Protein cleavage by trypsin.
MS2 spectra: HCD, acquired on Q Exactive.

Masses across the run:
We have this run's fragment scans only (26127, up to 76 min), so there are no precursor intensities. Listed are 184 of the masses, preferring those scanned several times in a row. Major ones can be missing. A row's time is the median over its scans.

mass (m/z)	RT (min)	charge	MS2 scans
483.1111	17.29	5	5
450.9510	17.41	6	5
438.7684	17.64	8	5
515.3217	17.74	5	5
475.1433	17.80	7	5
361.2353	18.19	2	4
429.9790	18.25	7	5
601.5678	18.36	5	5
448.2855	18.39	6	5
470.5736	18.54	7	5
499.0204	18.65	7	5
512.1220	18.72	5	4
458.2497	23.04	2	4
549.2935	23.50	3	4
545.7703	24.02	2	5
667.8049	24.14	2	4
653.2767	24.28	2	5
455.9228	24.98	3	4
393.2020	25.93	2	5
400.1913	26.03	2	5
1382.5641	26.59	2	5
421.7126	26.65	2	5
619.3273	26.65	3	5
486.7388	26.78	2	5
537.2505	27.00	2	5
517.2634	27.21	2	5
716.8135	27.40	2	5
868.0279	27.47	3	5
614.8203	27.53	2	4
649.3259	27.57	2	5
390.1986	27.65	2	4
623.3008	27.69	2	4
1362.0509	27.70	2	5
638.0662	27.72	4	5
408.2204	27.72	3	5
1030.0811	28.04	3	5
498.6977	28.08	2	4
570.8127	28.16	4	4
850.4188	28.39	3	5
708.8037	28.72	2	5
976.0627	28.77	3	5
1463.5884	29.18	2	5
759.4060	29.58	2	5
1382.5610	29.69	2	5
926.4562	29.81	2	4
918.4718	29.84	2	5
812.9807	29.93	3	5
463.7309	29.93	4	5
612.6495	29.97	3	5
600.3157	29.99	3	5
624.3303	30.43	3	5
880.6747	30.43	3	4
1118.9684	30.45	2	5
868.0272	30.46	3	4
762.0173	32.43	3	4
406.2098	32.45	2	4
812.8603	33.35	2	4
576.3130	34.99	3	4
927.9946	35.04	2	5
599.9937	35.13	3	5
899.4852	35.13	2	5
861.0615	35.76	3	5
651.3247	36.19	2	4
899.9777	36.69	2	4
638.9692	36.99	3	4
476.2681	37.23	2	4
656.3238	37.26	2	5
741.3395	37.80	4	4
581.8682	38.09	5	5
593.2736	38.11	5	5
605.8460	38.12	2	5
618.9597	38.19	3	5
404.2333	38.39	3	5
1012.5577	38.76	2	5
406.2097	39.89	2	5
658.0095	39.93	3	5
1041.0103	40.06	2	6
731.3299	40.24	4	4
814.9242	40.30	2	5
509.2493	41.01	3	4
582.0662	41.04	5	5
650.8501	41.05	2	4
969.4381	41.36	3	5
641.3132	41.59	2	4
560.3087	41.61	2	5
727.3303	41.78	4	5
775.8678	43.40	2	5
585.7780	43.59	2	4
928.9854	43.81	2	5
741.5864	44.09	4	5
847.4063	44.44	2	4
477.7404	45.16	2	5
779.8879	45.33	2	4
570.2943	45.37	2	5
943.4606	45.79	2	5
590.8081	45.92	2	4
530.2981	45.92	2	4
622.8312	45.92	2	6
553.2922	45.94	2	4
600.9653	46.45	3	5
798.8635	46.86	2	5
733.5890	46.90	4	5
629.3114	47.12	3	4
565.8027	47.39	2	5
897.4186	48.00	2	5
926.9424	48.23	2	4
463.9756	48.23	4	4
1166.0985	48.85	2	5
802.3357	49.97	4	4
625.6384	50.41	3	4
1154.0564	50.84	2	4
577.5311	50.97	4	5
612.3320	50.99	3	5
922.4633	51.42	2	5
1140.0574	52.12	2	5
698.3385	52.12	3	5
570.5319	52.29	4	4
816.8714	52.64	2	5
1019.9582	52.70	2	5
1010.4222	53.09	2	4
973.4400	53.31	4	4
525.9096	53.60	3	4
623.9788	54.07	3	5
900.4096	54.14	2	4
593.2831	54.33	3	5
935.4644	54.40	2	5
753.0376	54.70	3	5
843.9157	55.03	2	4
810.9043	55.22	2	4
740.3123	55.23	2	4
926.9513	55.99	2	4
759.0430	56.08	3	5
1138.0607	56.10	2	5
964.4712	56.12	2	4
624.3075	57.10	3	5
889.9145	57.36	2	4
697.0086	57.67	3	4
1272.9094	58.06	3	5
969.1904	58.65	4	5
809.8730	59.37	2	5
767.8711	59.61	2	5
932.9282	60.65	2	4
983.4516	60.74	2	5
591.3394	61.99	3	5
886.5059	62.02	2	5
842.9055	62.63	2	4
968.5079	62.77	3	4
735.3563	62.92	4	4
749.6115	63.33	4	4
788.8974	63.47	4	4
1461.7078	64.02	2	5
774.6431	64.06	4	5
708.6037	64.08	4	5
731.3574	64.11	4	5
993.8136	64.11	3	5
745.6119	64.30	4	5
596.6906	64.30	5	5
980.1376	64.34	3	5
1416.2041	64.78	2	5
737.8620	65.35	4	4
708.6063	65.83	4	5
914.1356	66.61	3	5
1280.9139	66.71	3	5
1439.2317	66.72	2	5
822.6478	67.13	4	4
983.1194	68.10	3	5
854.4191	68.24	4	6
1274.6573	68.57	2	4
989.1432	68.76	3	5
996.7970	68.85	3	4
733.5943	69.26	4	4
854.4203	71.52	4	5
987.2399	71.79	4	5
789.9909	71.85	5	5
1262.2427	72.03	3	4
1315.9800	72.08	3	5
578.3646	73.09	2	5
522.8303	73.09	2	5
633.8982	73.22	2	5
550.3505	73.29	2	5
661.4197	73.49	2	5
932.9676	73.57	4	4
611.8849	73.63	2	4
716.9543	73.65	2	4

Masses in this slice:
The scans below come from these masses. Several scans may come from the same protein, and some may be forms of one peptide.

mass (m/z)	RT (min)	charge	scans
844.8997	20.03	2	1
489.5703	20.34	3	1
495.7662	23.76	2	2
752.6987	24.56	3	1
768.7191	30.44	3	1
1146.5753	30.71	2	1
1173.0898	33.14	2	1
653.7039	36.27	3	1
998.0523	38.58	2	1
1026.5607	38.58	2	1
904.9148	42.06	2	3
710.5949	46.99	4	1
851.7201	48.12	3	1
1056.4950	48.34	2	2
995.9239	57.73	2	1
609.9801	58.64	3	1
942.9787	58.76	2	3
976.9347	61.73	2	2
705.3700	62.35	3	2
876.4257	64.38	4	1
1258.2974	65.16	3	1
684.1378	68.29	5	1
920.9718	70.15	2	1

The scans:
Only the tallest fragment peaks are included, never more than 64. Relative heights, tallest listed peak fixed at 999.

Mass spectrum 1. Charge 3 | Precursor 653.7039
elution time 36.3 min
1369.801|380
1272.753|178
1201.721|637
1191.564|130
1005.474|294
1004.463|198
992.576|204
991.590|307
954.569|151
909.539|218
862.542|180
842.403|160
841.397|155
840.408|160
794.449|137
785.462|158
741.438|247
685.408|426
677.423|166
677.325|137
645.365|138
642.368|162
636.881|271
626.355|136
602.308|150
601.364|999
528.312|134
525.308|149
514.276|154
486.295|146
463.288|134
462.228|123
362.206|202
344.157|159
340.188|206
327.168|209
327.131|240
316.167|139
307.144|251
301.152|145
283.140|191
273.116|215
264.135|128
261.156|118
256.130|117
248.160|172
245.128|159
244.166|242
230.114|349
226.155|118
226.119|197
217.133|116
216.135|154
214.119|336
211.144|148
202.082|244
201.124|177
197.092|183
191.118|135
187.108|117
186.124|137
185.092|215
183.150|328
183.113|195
Hits:
#1 VNSAAFPAPIEK[+57.0215]TISKTK (confidence 90%)
Peak labels:
  601.36 y_10++
  1201.72 y_10
  685.41 y_12++
  1369.80 y_12
  230.11 internal SAA
  214.12 b_2
  991.59 y_8
  636.88 y_11++
  340.19 internal PIE
  283.14 b_3-H2O
  197.09 b_2-NH3
  862.54 y_7
  1272.75 y_11
  248.16 y_2
  677.42 y_6
  344.16 internal NSAA
  785.46 y_14-H2O++
  525.31 internal PIEK[+57.0215]
  301.15 b_3
  316.17 internal AFP
  186.12 a_2
  794.45 y_14++
  626.36 internal PIEK[+57.0215]T
  463.29 y_4

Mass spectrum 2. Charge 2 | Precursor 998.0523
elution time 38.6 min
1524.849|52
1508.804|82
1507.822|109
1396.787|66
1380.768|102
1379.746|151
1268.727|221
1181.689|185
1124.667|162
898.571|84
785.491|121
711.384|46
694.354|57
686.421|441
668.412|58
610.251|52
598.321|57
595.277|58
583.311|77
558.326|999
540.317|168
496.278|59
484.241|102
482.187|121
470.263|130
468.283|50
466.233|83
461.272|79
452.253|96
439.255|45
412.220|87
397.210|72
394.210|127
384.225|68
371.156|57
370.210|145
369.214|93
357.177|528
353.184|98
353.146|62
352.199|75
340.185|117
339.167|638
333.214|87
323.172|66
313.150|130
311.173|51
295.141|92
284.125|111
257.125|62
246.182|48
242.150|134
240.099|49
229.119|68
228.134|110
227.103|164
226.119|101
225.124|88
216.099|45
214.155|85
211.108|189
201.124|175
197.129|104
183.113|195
Hits:
#1 EVQLQQSGPELVKPGASVK picked at isotope +1 (confidence 85%)
Peak labels:
  558.33 y_6
  339.17 b_3-H2O
  357.18 b_3
  686.42 y_7
  1268.73 y_13
  211.11 b_2-H2O
  1181.69 y_12
  201.12 a_2
  540.32 y_6-H2O
  227.10 internal PE
  1124.67 y_11
  1379.75 y_14-NH3
  370.21 internal QLQ
  242.15 internal QL
  470.26 b_4
  313.15 internal PGAS
  785.49 y_8
  340.19 internal PEL
  284.13 internal GPE
  228.13 internal VQ
  1507.82 y_15-NH3
  226.12 internal PGA
  452.25 b_4-H2O
  412.22 internal PGASV
  333.21 y_3
  214.16 internal QL-CO
  898.57 y_9
  461.27 y_5
  397.21 internal GPEL
  229.12 b_2
  1396.79 y_14
  257.13 internal QQ
  668.41 y_7-H2O
  598.32 b_5
  371.16 internal SGPE
  1524.85 y_15
  246.18 y_2
  216.10 internal QS
  439.26 internal PELV

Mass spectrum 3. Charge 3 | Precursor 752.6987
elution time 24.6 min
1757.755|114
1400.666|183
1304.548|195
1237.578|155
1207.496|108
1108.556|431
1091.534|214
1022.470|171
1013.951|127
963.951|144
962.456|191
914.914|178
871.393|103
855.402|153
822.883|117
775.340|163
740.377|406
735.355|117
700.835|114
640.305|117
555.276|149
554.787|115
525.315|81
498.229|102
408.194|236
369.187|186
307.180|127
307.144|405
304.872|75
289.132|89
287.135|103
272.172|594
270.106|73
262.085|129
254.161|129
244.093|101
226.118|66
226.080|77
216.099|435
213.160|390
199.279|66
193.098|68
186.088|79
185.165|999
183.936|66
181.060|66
Hits:
#1 VITNANENYEPRN[+0.9840]GKFTC[+57.0215]K (confidence 95%)
Peak labels:
  185.17 a_2
  216.10 internal TN
  1108.56 y_9
  740.38 y_6
  307.14 y_2
  213.16 b_2
  408.19 y_3
  1091.53 y_9-NH3
  369.19 internal PRN[+0.9840]
  1400.67 y_11
  914.91 y_15++
  1022.47 y_17++
  855.40 y_7
  254.16 internal PR
  262.09 internal TC[+57.0215]
  1013.95 y_17-NH3++
  554.79 y_9++
  700.84 y_11++
  287.14 internal TNA
  498.23 internal EPRN[+0.9840]
  244.09 internal NE
  289.13 y_2-H2O
  186.09 internal NA
  226.08 internal NE-H2O

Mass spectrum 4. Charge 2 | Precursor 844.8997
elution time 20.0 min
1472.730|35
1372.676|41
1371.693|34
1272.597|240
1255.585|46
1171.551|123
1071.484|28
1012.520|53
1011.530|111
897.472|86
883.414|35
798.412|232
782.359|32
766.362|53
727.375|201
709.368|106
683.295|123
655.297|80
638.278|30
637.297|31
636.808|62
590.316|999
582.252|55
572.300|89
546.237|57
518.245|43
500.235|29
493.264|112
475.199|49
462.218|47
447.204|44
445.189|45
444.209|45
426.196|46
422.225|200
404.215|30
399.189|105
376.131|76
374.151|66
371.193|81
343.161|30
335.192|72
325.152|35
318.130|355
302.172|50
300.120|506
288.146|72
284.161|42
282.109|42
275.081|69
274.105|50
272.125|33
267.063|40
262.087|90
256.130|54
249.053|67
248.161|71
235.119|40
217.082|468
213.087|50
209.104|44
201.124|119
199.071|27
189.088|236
Hits:
#1 DTTVTTCTGVEMFRK (confidence 60%)
Peak labels:
  300.12 b_3-H2O
  217.08 b_2
  318.13 b_3
  1272.60 y_11
  189.09 a_2
  1171.55 y_10
  399.19 b_4-H2O
  262.09 internal CTG
  636.81 y_11++
  302.17 internal TTV
  1255.59 y_11-NH3
  518.25 b_5
  284.16 internal TTV-H2O
  1472.73 y_13
  1371.69 y_12
  500.24 b_5-H2O
  199.07 b_2-H2O

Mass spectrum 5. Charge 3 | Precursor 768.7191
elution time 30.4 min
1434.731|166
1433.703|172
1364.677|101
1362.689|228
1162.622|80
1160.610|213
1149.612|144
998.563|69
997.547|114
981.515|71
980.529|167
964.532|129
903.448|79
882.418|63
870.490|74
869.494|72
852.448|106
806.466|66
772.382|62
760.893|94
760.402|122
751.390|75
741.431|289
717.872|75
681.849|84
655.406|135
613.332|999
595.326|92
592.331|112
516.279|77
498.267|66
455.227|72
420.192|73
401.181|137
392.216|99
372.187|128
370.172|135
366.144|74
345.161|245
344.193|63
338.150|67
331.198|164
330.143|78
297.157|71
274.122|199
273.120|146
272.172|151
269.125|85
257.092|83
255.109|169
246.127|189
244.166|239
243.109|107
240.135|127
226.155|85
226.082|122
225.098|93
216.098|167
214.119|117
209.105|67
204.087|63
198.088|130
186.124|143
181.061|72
Hits:
#1 ASQNVGTNVAW[+15.9949]YQQKPGQSPK (confidence 90%)
Peak labels:
  613.33 y_6
  741.43 y_7
  244.17 y_2
  1362.69 y_11
  1160.61 y_10
  1433.70 y_12
  255.11 internal GTN-H2O
  980.53 y_9-NH3
  331.20 y_3
  273.12 internal GTN
  401.18 b_4
  370.17 internal PGQS
  372.19 internal NVGT
  997.55 y_9
  852.45 y_8-NH3
  595.33 y_6-H2O
  269.13 b_3-H2O
  226.16 y_2-H2O
  681.85 y_11++
  330.14 internal SQN
  516.28 y_5
  870.49 y_8 M+1
  420.19 internal YQQ
  869.49 y_8
  498.27 y_5-H2O

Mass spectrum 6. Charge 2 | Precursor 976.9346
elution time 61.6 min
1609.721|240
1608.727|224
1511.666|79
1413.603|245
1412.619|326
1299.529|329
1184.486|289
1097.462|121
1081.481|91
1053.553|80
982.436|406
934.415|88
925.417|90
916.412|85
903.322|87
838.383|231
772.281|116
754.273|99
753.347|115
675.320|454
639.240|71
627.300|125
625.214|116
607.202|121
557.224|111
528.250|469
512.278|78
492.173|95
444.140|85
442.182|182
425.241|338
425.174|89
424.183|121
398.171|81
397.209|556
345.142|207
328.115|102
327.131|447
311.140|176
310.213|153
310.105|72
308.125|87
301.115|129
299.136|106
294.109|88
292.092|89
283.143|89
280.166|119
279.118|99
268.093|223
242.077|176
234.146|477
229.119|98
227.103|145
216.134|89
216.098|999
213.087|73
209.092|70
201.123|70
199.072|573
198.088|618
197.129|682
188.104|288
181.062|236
Hits:
#1 NTEPVLDSDGSYFMYSK (confidence 99%)
Peak labels:
  216.10 b_2
  197.13 internal PV
  198.09 b_2-H2O
  199.07 b_2-NH3
  397.21 y_3
  234.15 y_2
  528.25 y_4
  675.32 y_5
  327.13 b_3-H2O
  982.44 y_8
  425.24 internal PVLD
  1299.53 y_11
  1412.62 y_12
  1184.49 y_10
  188.10 a_2
  1609.72 y_14 M+1
  838.38 y_6
  1608.73 y_14
  345.14 b_3
  442.18 internal YFM
  311.14 internal YF
  310.21 internal PVL
  227.10 internal EP
  627.30 internal PVLDSD
  424.18 b_4-H2O
  1097.46 y_9
  328.12 b_3-NH3
  279.12 internal FM
  229.12 internal LD
  925.42 y_7
  283.14 internal YF-CO
  216.13 y_2-H2O
  308.13 internal GSY
  398.17 internal SYF
  1511.67 y_13
  201.12 internal LD-CO
  209.09 internal EP-H2O

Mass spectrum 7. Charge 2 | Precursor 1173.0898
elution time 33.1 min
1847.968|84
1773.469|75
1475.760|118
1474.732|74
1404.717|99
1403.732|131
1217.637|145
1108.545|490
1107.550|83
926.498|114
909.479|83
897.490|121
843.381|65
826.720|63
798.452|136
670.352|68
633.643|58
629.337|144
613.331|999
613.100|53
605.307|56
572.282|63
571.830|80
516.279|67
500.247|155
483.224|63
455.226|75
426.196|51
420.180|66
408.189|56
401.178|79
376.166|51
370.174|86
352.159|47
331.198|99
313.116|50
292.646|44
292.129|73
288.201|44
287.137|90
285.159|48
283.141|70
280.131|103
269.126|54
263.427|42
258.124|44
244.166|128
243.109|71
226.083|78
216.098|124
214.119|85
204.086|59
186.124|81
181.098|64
Against scan 5, the neutral mass is about 41.03 Da heavier. Recurring here: that scan's b_4, y_2, y_3, y_5 and y_6. Shifted by that mass: that scan's y_11 to 1403.73, y_12 to 1474.73.
Hits:
#1 ASQNVGTNVAWYQQK[+57.0215]PGQSPK (confidence 75%)
Peak labels:
  613.33 y_6
  500.25 b_5
  1217.64 y_10
  798.45 y_7
  1403.73 y_11
  244.17 y_2
  216.10 internal SQ
  926.50 y_8
  331.20 y_3
  287.14 b_3
  370.17 internal PGQS
  214.12 internal NV
  909.48 y_8-NH3
  186.12 internal NV-CO
  401.18 b_4
  1474.73 y_12
  292.13 internal YQ
  243.11 internal QN
  283.14 internal PGQ
  516.28 y_5
  483.22 b_5-NH3
  605.31 internal YQQK[+57.0215]
  269.13 b_3-H2O
  285.16 internal NVA
  258.12 internal AW

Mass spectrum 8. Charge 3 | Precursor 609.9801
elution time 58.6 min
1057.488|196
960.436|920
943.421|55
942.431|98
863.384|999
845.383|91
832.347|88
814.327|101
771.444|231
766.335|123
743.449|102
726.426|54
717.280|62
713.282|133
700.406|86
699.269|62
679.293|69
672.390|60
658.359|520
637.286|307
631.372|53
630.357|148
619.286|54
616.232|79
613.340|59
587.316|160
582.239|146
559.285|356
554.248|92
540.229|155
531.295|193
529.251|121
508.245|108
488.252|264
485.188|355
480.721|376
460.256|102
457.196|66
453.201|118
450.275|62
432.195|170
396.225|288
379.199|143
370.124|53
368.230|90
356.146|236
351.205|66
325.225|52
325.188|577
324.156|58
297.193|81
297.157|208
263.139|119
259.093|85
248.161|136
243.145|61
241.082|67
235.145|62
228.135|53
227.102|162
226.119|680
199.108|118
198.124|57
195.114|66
Hits:
#1 APQVYVLPPPEEEMTK (confidence 99%)
Peak labels:
  863.38 y_7
  960.44 y_8
  226.12 internal PQ
  325.19 internal PQV
  658.36 b_6
  480.72 y_8++
  559.29 b_5
  485.19 internal PEEE
  637.29 y_5
  396.23 b_4
  488.25 internal PQVY
  356.15 internal PEE
  771.44 b_7
  297.16 b_3
  1057.49 y_9
  531.30 a_5
  432.20 y_7++
  227.10 internal PE
  587.32 internal PQVYV
  582.24 internal PPEEE
  379.20 y_3
  248.16 y_2
  713.28 internal PPEEEM
  766.34 y_6
  529.25 y_9++
  263.14 internal VY
  199.11 internal PE-CO
  453.20 internal PPEE
  508.25 y_4
  743.45 a_7
  942.43 y_8-H2O
  368.23 a_4
  700.41 internal PQVYVL
  259.09 internal EE
  616.23 internal PEEEM
  679.29 internal PPPEEE
  241.08 internal EE-H2O
  195.11 internal PP
  235.15 internal VY-CO
  717.28 internal PEEEMT
  324.16 internal PPE
  198.12 internal PQ-CO
  228.14 internal QV

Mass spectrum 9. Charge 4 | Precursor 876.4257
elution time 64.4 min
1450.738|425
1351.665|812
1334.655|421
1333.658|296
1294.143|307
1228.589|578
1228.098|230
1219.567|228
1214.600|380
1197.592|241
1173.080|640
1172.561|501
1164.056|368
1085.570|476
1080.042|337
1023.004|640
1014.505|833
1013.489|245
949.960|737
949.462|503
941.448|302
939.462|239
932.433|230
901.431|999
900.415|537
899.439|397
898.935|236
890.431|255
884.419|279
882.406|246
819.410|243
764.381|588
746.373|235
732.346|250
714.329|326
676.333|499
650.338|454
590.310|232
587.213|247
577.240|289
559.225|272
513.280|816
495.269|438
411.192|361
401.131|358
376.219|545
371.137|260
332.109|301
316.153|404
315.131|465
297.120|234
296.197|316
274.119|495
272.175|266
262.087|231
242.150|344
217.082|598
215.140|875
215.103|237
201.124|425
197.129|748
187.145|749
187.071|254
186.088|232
Hits:
#1 LTVDTDSWLQGEIFTC[+57.0215]SVVHEALHNHHTQK (confidence 99%)
Peak labels:
  901.43 y_7
  215.14 b_2
  1014.51 y_8
  513.28 y_4
  1351.67 y_11
  187.15 a_2
  197.13 b_2-H2O
  949.96 y_16++ M+1
  1023.00 y_17++
  217.08 internal DT
  764.38 y_6
  376.22 y_3
  900.42 b_8-H2O
  949.46 y_16++
  1172.56 y_20++
  676.33 y_11++
  274.12 internal SW
  1085.57 y_9
  315.13 internal QGE
  650.34 y_5
  495.27 y_4-H2O
  1450.74 y_12
  201.12 internal TV
  1334.66 y_11-NH3
  316.15 internal TVD
  899.44 y_15++ M+1
  1214.60 y_10
  1164.06 y_20-NH3++
  242.15 internal LQ
  714.33 b_7-H2O
  296.20 b_3-H2O
  332.11 internal DTD
  1333.66 y_11-H2O
  884.42 y_7-NH3
  890.43 y_15-NH3++
  187.07 internal GE
  732.35 b_7
  1013.49 b_9-H2O
  1197.59 y_10-NH3
  215.10 internal VD
  898.94 y_15++
  746.37 y_6-H2O
  297.12 internal QGE-H2O
  186.09 internal QG
  262.09 internal TC[+57.0215]
  1228.10 y_21-NH3++

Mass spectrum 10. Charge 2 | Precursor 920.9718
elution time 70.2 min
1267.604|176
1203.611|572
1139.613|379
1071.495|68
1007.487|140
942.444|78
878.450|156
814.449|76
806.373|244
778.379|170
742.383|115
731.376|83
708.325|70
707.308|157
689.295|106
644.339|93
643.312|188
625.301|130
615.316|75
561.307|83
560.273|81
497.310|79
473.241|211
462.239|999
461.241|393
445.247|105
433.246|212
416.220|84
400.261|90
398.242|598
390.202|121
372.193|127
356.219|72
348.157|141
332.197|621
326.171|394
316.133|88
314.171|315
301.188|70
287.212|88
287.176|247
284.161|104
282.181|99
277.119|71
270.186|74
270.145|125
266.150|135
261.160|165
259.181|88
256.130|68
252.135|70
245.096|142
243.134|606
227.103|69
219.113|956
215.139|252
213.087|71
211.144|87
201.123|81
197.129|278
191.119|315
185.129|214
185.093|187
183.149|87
Hits:
#1 FALEIPVEFSM[+15.9949]VPM[+15.9949]AK (confidence 99%)
Peak labels:
  462.24 y_4
  219.11 b_2
  332.20 b_3
  398.24 y_4-CH4SO
  1203.61 y_11-CH4SO
  326.17 internal PVE
  461.24 b_4
  191.12 a_2
  314.17 internal ALE
  433.25 a_4
  473.24 internal PVEF
  1267.60 y_11
  707.31 internal PVEFSM[+15.9949]
  878.45 y_8-CH4SO
  348.16 y_3-NH3
  1007.49 y_9-CH4SO
  625.30 y_11-H2O++
  316.13 internal PM[+15.9949]A
  561.31 y_5
  731.38 y_7-CH4SO
  201.12 y_2-NH3
  560.27 internal PVEFS
  497.31 y_5-CH4SO
  942.44 y_8
  356.22 internal LEI
  301.19 y_3-CH4SO
  1071.50 y_9

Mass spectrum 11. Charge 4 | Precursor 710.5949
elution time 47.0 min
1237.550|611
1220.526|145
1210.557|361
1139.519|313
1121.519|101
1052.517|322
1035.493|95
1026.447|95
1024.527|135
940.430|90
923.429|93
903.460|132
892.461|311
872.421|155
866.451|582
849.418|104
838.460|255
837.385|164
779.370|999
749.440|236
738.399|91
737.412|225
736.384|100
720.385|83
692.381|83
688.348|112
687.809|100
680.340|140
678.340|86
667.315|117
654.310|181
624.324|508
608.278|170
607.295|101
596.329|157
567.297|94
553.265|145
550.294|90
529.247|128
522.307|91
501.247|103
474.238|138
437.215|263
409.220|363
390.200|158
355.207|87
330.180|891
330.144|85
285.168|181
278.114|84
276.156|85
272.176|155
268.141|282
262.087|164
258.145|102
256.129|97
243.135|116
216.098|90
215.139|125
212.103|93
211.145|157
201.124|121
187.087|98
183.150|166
Hits:
#1 [-17.0265]-QRPGQGLEWIGM[+15.9949]IHPNSGNTNYNEK (confidence 90%)
Peak labels:
  1237.55 y_11
  268.14 b_2
  837.39 y_15-H2O++
  390.20 y_3
  1220.53 y_11-NH3
  553.27 y_4
  667.32 y_5
  849.42 b_8
  258.15 y_2-H2O
  607.30 b_6
  687.81 y_12++
  187.09 y_3-NH3++
  1026.45 y_9
  1035.49 b_9
  276.16 y_2
  330.14 internal NTN
  692.38 a_7
  720.39 b_7

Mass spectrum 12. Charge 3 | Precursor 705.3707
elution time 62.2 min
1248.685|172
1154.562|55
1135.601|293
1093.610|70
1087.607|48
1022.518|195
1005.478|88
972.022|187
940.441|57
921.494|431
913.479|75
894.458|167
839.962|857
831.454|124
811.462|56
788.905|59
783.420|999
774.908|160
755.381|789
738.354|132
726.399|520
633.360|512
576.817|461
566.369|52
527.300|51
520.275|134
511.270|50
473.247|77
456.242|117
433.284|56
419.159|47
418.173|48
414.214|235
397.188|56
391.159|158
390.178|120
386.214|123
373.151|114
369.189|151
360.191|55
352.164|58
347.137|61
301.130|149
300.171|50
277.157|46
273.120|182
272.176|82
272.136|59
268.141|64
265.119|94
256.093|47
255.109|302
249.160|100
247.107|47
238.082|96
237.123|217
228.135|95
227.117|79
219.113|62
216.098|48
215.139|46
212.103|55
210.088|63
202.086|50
Hits:
#1 LYGREPQLRDSLLQEFK + a sodium ion in place of a proton (+21.982 Da) (site open) (confidence 25%)
Peak labels:
  1135.60 b_9
  1248.69 y_10
  738.35 b_6
  249.16 a_2
  473.25 b_4-NH3
  277.16 b_2

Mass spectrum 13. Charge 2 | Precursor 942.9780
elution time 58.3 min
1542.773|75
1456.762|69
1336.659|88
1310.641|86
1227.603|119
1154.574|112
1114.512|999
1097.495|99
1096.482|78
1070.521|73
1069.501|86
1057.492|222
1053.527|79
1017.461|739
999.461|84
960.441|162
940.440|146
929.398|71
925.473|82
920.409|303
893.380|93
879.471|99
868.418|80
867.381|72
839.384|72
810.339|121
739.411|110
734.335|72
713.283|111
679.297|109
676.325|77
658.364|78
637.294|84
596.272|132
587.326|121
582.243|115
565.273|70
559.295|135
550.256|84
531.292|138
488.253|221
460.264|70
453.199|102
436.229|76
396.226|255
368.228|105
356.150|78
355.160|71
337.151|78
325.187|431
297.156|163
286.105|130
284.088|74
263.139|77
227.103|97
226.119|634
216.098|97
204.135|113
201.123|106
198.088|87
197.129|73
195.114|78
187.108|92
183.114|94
Relative to scan 8, this peptide measures about 57.02 Da heavier. Shared peaks include that scan's b_3, b_4, b_5 and b_6. Shifted by that mass: that scan's y_3 to 436.23, y_4 to 565.27, y_7 to 920.41, y_8 to 1017.46, y_9 to 1114.51.
Hits:
#1 APQVYVLPPPEEEMTK[+57.0215] (confidence 65%)
#2 APQVYVLPPPEEEM[+57.0215]TK (confidence 5%)
The site of the modification is ambiguous.
Peak labels (first sequence):
  1114.51 y_9
  1017.46 y_8
  325.19 internal PQV
  920.41 y_7
  396.23 b_4
  488.25 internal PQVY
  297.16 b_3
  559.30 b_5
  587.33 internal PQVYV
  1227.60 y_10
  582.24 internal PPEEE
  204.14 y_1
  713.28 internal PPEEEM
  679.30 internal PPPEEE
  453.20 internal PPEE
  1097.50 y_9-NH3
  187.11 y_1-NH3
  550.26 internal PPPEE
  999.46 y_8-H2O
  356.15 internal PEE
  658.36 b_6
  1096.48 y_9-H2O
  436.23 y_3
  565.27 y_4

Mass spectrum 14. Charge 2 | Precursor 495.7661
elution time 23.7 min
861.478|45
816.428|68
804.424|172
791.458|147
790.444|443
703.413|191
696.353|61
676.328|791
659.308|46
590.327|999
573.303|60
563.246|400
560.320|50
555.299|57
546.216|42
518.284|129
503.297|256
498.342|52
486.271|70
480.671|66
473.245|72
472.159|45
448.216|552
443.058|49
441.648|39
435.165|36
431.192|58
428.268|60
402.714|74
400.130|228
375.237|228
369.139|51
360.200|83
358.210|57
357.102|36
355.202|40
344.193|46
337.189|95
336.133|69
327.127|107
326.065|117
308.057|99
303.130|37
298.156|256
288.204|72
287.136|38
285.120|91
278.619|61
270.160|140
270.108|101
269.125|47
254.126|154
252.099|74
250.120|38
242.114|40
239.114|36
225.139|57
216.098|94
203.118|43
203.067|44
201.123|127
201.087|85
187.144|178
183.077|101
Hits:
#1 EASTVQTVR (confidence 99%)
Peak labels:
  790.44 y_7
  503.30 y_4
  375.24 y_3
  703.41 y_6
  183.08 b_2-H2O
  270.11 b_3-H2O
  201.09 b_2
  486.27 y_4-NH3
  358.21 y_3-NH3
  861.48 y_8

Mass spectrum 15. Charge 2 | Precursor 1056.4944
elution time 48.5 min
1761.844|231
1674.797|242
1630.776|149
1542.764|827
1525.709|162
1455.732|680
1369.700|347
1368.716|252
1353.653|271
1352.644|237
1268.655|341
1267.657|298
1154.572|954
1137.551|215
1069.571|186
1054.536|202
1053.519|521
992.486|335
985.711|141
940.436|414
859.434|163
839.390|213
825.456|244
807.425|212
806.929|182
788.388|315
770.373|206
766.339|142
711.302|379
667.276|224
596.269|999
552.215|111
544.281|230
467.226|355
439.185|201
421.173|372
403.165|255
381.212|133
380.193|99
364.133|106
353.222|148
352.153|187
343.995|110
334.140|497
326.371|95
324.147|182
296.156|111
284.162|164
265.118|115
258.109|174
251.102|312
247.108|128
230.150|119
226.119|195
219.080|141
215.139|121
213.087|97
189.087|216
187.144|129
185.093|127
Hits:
#1 STYSMSSTLTLTKDEYER (confidence 99%)
Peak labels:
  596.27 y_4
  1154.57 y_9
  1542.76 y_13
  1455.73 y_12
  1053.52 y_8
  334.14 b_3-H2O
  940.44 y_7
  711.30 y_5
  421.17 b_4-H2O
  467.23 y_3
  1268.66 y_10 M+1
  251.10 internal YS
  1267.66 y_10
  1368.72 y_11
  189.09 b_2
  1137.55 y_9-NH3
  839.39 y_6
  439.19 b_4
  352.15 b_3
  219.08 internal SM
  187.14 internal TL-CO
  247.11 internal TY-H2O
  215.14 internal TL
  230.15 internal TK
  265.12 internal TY
  552.22 b_5-H2O

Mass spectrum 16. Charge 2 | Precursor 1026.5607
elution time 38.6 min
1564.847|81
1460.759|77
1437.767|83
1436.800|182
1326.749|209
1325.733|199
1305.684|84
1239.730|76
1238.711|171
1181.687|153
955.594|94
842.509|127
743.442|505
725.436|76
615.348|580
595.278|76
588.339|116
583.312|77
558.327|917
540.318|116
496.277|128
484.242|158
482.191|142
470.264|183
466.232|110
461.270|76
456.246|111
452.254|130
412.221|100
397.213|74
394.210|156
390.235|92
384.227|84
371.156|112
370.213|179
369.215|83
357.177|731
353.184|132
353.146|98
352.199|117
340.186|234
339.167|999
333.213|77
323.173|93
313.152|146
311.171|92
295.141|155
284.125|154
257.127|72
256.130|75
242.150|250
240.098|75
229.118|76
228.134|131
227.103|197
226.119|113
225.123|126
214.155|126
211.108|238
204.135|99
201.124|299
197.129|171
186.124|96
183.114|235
Hits:
#1 EVQLQESGPELVK[+57.0215]PGASVK (confidence 40%)
#2 EVQLQESGPELVKPGASVK[+57.0215] (confidence 35%)
The site of the modification is ambiguous.
Peak labels (first sequence):
  339.17 b_3-H2O
  558.33 y_6
  357.18 b_3
  743.44 y_7
  201.12 a_2
  242.15 internal QL
  211.11 b_2-H2O
  340.19 internal PEL
  1325.73 y_13
  227.10 internal PE
  470.26 b_4
  1238.71 y_12
  284.13 internal GPE
  1181.69 y_11
  313.15 internal PGAS
  228.13 internal VQ
  452.25 b_4-H2O
  842.51 y_8
  214.16 internal QL-CO
  540.32 y_6-H2O
  226.12 internal PGA
  371.16 internal ESGP
  412.22 internal PGASV
  955.59 y_9
  1437.77 y_14-NH3
  1564.85 y_15-H2O
  333.21 y_3
  229.12 b_2
  461.27 y_5
  725.44 y_7-H2O

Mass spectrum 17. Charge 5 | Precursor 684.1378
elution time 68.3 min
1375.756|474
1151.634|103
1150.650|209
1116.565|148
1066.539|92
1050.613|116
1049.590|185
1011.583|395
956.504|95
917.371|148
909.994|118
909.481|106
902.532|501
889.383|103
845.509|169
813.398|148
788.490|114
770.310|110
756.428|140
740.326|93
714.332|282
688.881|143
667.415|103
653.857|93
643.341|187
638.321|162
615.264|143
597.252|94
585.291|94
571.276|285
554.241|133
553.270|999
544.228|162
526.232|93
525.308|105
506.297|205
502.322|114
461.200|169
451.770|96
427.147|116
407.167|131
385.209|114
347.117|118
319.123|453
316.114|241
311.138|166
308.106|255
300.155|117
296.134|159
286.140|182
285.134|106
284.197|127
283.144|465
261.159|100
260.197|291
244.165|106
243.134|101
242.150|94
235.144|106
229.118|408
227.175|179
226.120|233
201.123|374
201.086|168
Hits:
#1 MEAEDLGIYFC[+57.0215]SQTTHVPWTFGGGTKLEIK picked at isotope +1 (confidence 60%)
Peak labels:
  902.53 y_9
  260.20 y_2
  1150.65 y_11
  845.51 y_8
  502.32 y_4
  788.49 y_7
  525.31 y_10++
  451.77 y_9++

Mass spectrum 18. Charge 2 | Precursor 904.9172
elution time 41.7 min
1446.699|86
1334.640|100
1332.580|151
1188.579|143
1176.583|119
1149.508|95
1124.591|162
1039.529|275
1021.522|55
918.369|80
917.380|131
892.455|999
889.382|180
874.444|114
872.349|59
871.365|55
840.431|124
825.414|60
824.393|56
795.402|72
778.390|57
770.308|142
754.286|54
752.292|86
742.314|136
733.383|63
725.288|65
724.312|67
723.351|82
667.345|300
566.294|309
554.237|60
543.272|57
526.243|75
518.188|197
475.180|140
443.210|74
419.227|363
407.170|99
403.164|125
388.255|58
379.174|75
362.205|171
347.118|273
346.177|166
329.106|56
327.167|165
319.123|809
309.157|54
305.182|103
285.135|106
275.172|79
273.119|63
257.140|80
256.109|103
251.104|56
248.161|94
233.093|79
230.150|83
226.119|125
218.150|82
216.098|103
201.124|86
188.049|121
Hits:
#1 C[+57.0215]WQGTHFPQTFGGGTK (confidence 99%)
Peak labels:
  892.46 y_9
  319.12 a_2
  419.23 y_5
  566.29 y_6
  667.35 y_7
  1039.53 y_10
  347.12 b_2
  889.38 a_7
  362.21 y_4
  327.17 internal PQT
  770.31 b_6
  475.18 b_3
  742.31 a_6
  917.38 b_7
  226.12 internal PQ
  1176.58 y_11
  874.44 y_9-H2O
  285.14 internal HF
  216.10 internal GGT
  305.18 y_3
  1334.64 y_13
  248.16 y_2
  752.29 b_6-H2O
  230.15 y_2-H2O
  723.35 y_14-NH3++
  257.14 internal HF-CO
  795.40 y_8
  724.31 b_12++
  273.12 internal GGGT
  329.11 b_2-H2O
  1021.52 y_10-H2O
  309.16 internal PQT-H2O

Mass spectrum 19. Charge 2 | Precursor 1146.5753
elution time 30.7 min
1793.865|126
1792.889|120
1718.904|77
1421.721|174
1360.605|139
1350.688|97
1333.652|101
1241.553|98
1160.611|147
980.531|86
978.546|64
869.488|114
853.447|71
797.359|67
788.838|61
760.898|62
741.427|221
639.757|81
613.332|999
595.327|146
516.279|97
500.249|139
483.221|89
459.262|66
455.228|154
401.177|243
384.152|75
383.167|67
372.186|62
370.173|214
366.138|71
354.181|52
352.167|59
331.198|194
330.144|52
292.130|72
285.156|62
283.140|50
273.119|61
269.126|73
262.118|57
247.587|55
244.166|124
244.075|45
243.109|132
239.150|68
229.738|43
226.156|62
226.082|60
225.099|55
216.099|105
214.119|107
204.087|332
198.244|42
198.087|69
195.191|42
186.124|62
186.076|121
Relative to scan 5, the neutral mass is about 12.00 Da lighter. Shared peaks include that scan's b_4, y_2, y_3, y_5, y_6, y_7, y_8 and y_10. Shifted by that mass: scan 5's y_11 to 1350.69, y_12 to 1421.72.
Hits:
#1 ASQNVGTNVAW[+3.9949]YQQKPGQSPK (confidence 90%)
Peak labels:
  613.33 y_6
  401.18 b_4
  741.43 y_7
  370.17 internal PGQS
  331.20 y_3
  1421.72 y_12
  1160.61 y_10
  595.33 y_6-H2O
  500.25 b_5
  243.11 internal QN
  244.17 y_2
  1792.89 y_16
  869.49 y_8
  214.12 internal NV
  216.10 internal SQ
  1333.65 y_11-NH3
  1350.69 y_11
  516.28 y_5
  483.22 b_5-NH3
  384.15 b_4-NH3
  269.13 b_3-H2O
  292.13 internal YQ
  198.09 internal SQ-H2O
  383.17 b_4-H2O
  459.26 y_4
  186.12 internal NV-CO
  285.16 internal NVA
  226.16 y_2-H2O
  372.19 internal NVGT
  760.90 y_13++
  273.12 internal GTN
  262.12 internal AW[+3.9949]
  330.14 internal SQN
  283.14 internal PGQ

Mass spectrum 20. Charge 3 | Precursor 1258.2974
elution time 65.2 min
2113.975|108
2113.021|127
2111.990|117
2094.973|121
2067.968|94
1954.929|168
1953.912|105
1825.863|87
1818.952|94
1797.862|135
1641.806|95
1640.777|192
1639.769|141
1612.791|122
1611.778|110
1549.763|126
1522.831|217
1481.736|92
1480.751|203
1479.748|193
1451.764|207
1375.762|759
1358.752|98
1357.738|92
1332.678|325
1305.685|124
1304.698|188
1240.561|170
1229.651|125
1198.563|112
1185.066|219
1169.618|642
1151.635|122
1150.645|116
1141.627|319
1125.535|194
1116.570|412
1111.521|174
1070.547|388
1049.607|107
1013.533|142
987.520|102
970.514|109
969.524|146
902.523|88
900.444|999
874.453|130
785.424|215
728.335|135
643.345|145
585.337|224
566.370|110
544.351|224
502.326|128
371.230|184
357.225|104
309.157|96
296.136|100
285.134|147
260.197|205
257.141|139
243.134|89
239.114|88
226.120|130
Hits:
#1 ISRMEAEDLGIYFC[+57.0215]SQTTHVPWTFGGGTKLEIK picked at isotope +1 (confidence 60%)
Peak labels:
  260.20 y_2
  371.23 y_3-H2O
  502.33 y_4
  1150.65 y_11
  1049.61 y_10
  357.23 b_3
  309.16 b_5++
  902.52 y_9

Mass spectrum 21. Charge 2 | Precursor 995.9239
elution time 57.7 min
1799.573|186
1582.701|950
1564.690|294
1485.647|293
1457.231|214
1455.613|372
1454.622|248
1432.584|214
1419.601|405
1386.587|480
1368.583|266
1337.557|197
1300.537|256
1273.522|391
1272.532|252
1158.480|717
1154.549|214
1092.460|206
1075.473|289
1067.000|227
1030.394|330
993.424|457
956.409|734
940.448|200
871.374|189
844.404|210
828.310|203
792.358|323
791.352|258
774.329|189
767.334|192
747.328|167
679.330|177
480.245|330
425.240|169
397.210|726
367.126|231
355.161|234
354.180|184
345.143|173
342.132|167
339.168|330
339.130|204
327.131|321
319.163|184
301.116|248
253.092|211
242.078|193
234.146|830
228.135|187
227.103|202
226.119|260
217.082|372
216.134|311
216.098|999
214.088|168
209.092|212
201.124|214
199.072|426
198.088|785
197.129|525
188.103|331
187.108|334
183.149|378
Hits:
#1 NTEPVLDSDGSYFM[+15.9949]YSK with a sodium ion in place of a proton (+21.982 Da) (unlocalised) (confidence 40%)
Peak labels:
  216.10 b_2
  234.15 y_2
  198.09 b_2-H2O
  397.21 y_3
  993.42 b_9
  199.07 b_2-NH3
  188.10 a_2
  480.25 y_4-CH4SO
  216.13 y_2-H2O
  791.35 b_7
  1300.54 b_12
  367.13 b_3
  339.13 a_3
  774.33 b_7-NH3
  425.24 internal PVLD

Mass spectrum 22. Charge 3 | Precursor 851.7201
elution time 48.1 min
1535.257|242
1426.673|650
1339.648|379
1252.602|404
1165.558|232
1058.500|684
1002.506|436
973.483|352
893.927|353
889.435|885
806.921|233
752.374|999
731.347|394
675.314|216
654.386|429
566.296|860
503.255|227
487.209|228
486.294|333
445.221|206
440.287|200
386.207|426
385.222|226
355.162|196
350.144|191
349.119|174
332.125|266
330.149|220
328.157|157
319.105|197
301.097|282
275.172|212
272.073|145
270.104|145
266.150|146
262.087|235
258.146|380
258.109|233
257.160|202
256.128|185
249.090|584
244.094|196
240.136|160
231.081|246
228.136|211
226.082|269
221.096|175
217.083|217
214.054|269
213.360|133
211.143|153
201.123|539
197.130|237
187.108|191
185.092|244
Hits:
#1 VTM[+15.9949]TC[+57.0215]SASSSVSSSYLHWYQQK (confidence 99%)
Peak labels:
  752.37 y_5
  889.44 y_6
  566.30 y_4
  1426.67 y_11
  249.09 internal TM[+15.9949]
  201.12 b_2
  1002.51 y_7
  386.21 y_3-NH3
  1252.60 y_9
  258.15 y_2-NH3
  1339.65 y_10
  893.93 y_15++
  301.10 internal C[+57.0215]SA-H2O
  231.08 internal TM[+15.9949]-H2O
  262.09 internal TC[+57.0215]
  487.21 internal HWY
  385.22 y_3-H2O
  330.15 b_3-H2O
  275.17 y_2
  445.22 y_6++
  257.16 y_2-H2O
  319.11 internal C[+57.0215]SA
  187.11 internal SV
  221.10 internal TM[+15.9949]-CO
  349.12 internal TC[+57.0215]S

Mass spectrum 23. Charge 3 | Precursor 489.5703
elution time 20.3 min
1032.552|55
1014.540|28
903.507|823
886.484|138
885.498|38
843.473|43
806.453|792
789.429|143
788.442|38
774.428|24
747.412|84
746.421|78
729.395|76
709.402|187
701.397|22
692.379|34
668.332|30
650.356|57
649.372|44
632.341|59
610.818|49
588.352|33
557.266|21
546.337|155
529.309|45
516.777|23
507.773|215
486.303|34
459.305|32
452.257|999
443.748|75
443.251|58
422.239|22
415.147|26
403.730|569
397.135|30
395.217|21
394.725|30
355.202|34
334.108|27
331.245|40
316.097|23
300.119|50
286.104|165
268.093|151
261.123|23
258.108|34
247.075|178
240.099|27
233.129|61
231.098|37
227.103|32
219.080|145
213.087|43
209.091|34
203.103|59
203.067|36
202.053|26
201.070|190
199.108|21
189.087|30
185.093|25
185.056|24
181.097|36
Hits:
#1 M[+15.9949]ADTETDQGLNKK (confidence 45%)
Peak labels:
  452.26 y_8++
  903.51 y_8
  507.77 y_9-H2O++
  201.07 b_2-H2O
  219.08 b_2
  886.48 y_8-NH3
  443.75 y_8-NH3++
  443.25 y_8-H2O++
  1032.55 y_9
  885.50 y_8-H2O
  1014.54 y_9-H2O
  334.11 b_3
  516.78 y_9++
  316.10 b_3-H2O

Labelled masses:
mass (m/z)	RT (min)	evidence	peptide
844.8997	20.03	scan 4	DTTVTTCTGVEMFRK (uncertain)
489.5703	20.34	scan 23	M[+15.9949]ADTETDQGLNKK (only a guess)
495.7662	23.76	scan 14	EASTVQTVR
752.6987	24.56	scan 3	VITNANENYEPRN[+0.9840]GKFTC[+57.0215]K
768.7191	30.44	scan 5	ASQNVGTNVAW[+15.9949]YQQKPGQSPK
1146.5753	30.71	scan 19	ASQNVGTNVAW[+3.9949]YQQKPGQSPK
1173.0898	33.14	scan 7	ASQNVGTNVAWYQQK[+57.0215]PGQSPK (uncertain)
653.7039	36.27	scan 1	VNSAAFPAPIEK[+57.0215]TISKTK
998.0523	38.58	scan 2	EVQLQQSGPELVKPGASVK picked at isotope +1
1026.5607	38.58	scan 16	EVQLQESGPELVK[+57.0215]PGASVK (only a guess)
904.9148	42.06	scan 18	C[+57.0215]WQGTHFPQTFGGGTK
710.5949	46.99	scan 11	[-17.0265]-QRPGQGLEWIGM[+15.9949]IHPNSGNTNYNEK
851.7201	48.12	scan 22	VTM[+15.9949]TC[+57.0215]SASSSVSSSYLHWYQQK
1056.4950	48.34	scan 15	STYSMSSTLTLTKDEYER
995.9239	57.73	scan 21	NTEPVLDSDGSYFM[+15.9949]YSK and a sodium ion in place of a proton (+21.982 Da), position not fixed by the fragments (only a guess)
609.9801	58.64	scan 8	APQVYVLPPPEEEMTK
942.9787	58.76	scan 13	APQVYVLPPPEEEMTK[+57.0215] (uncertain)
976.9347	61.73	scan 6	NTEPVLDSDGSYFMYSK
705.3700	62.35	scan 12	LYGREPQLRDSLLQEFK + a sodium ion in place of a proton (+21.982 Da) (site open) (only a guess)
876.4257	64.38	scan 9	LTVDTDSWLQGEIFTC[+57.0215]SVVHEALHNHHTQK
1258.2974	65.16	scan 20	ISRMEAEDLGIYFC[+57.0215]SQTTHVPWTFGGGTKLEIK picked at isotope +1 (uncertain)
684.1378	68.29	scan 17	MEAEDLGIYFC[+57.0215]SQTTHVPWTFGGGTKLEIK picked at isotope +1 (uncertain)
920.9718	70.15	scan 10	FALEIPVEFSM[+15.9949]VPM[+15.9949]AK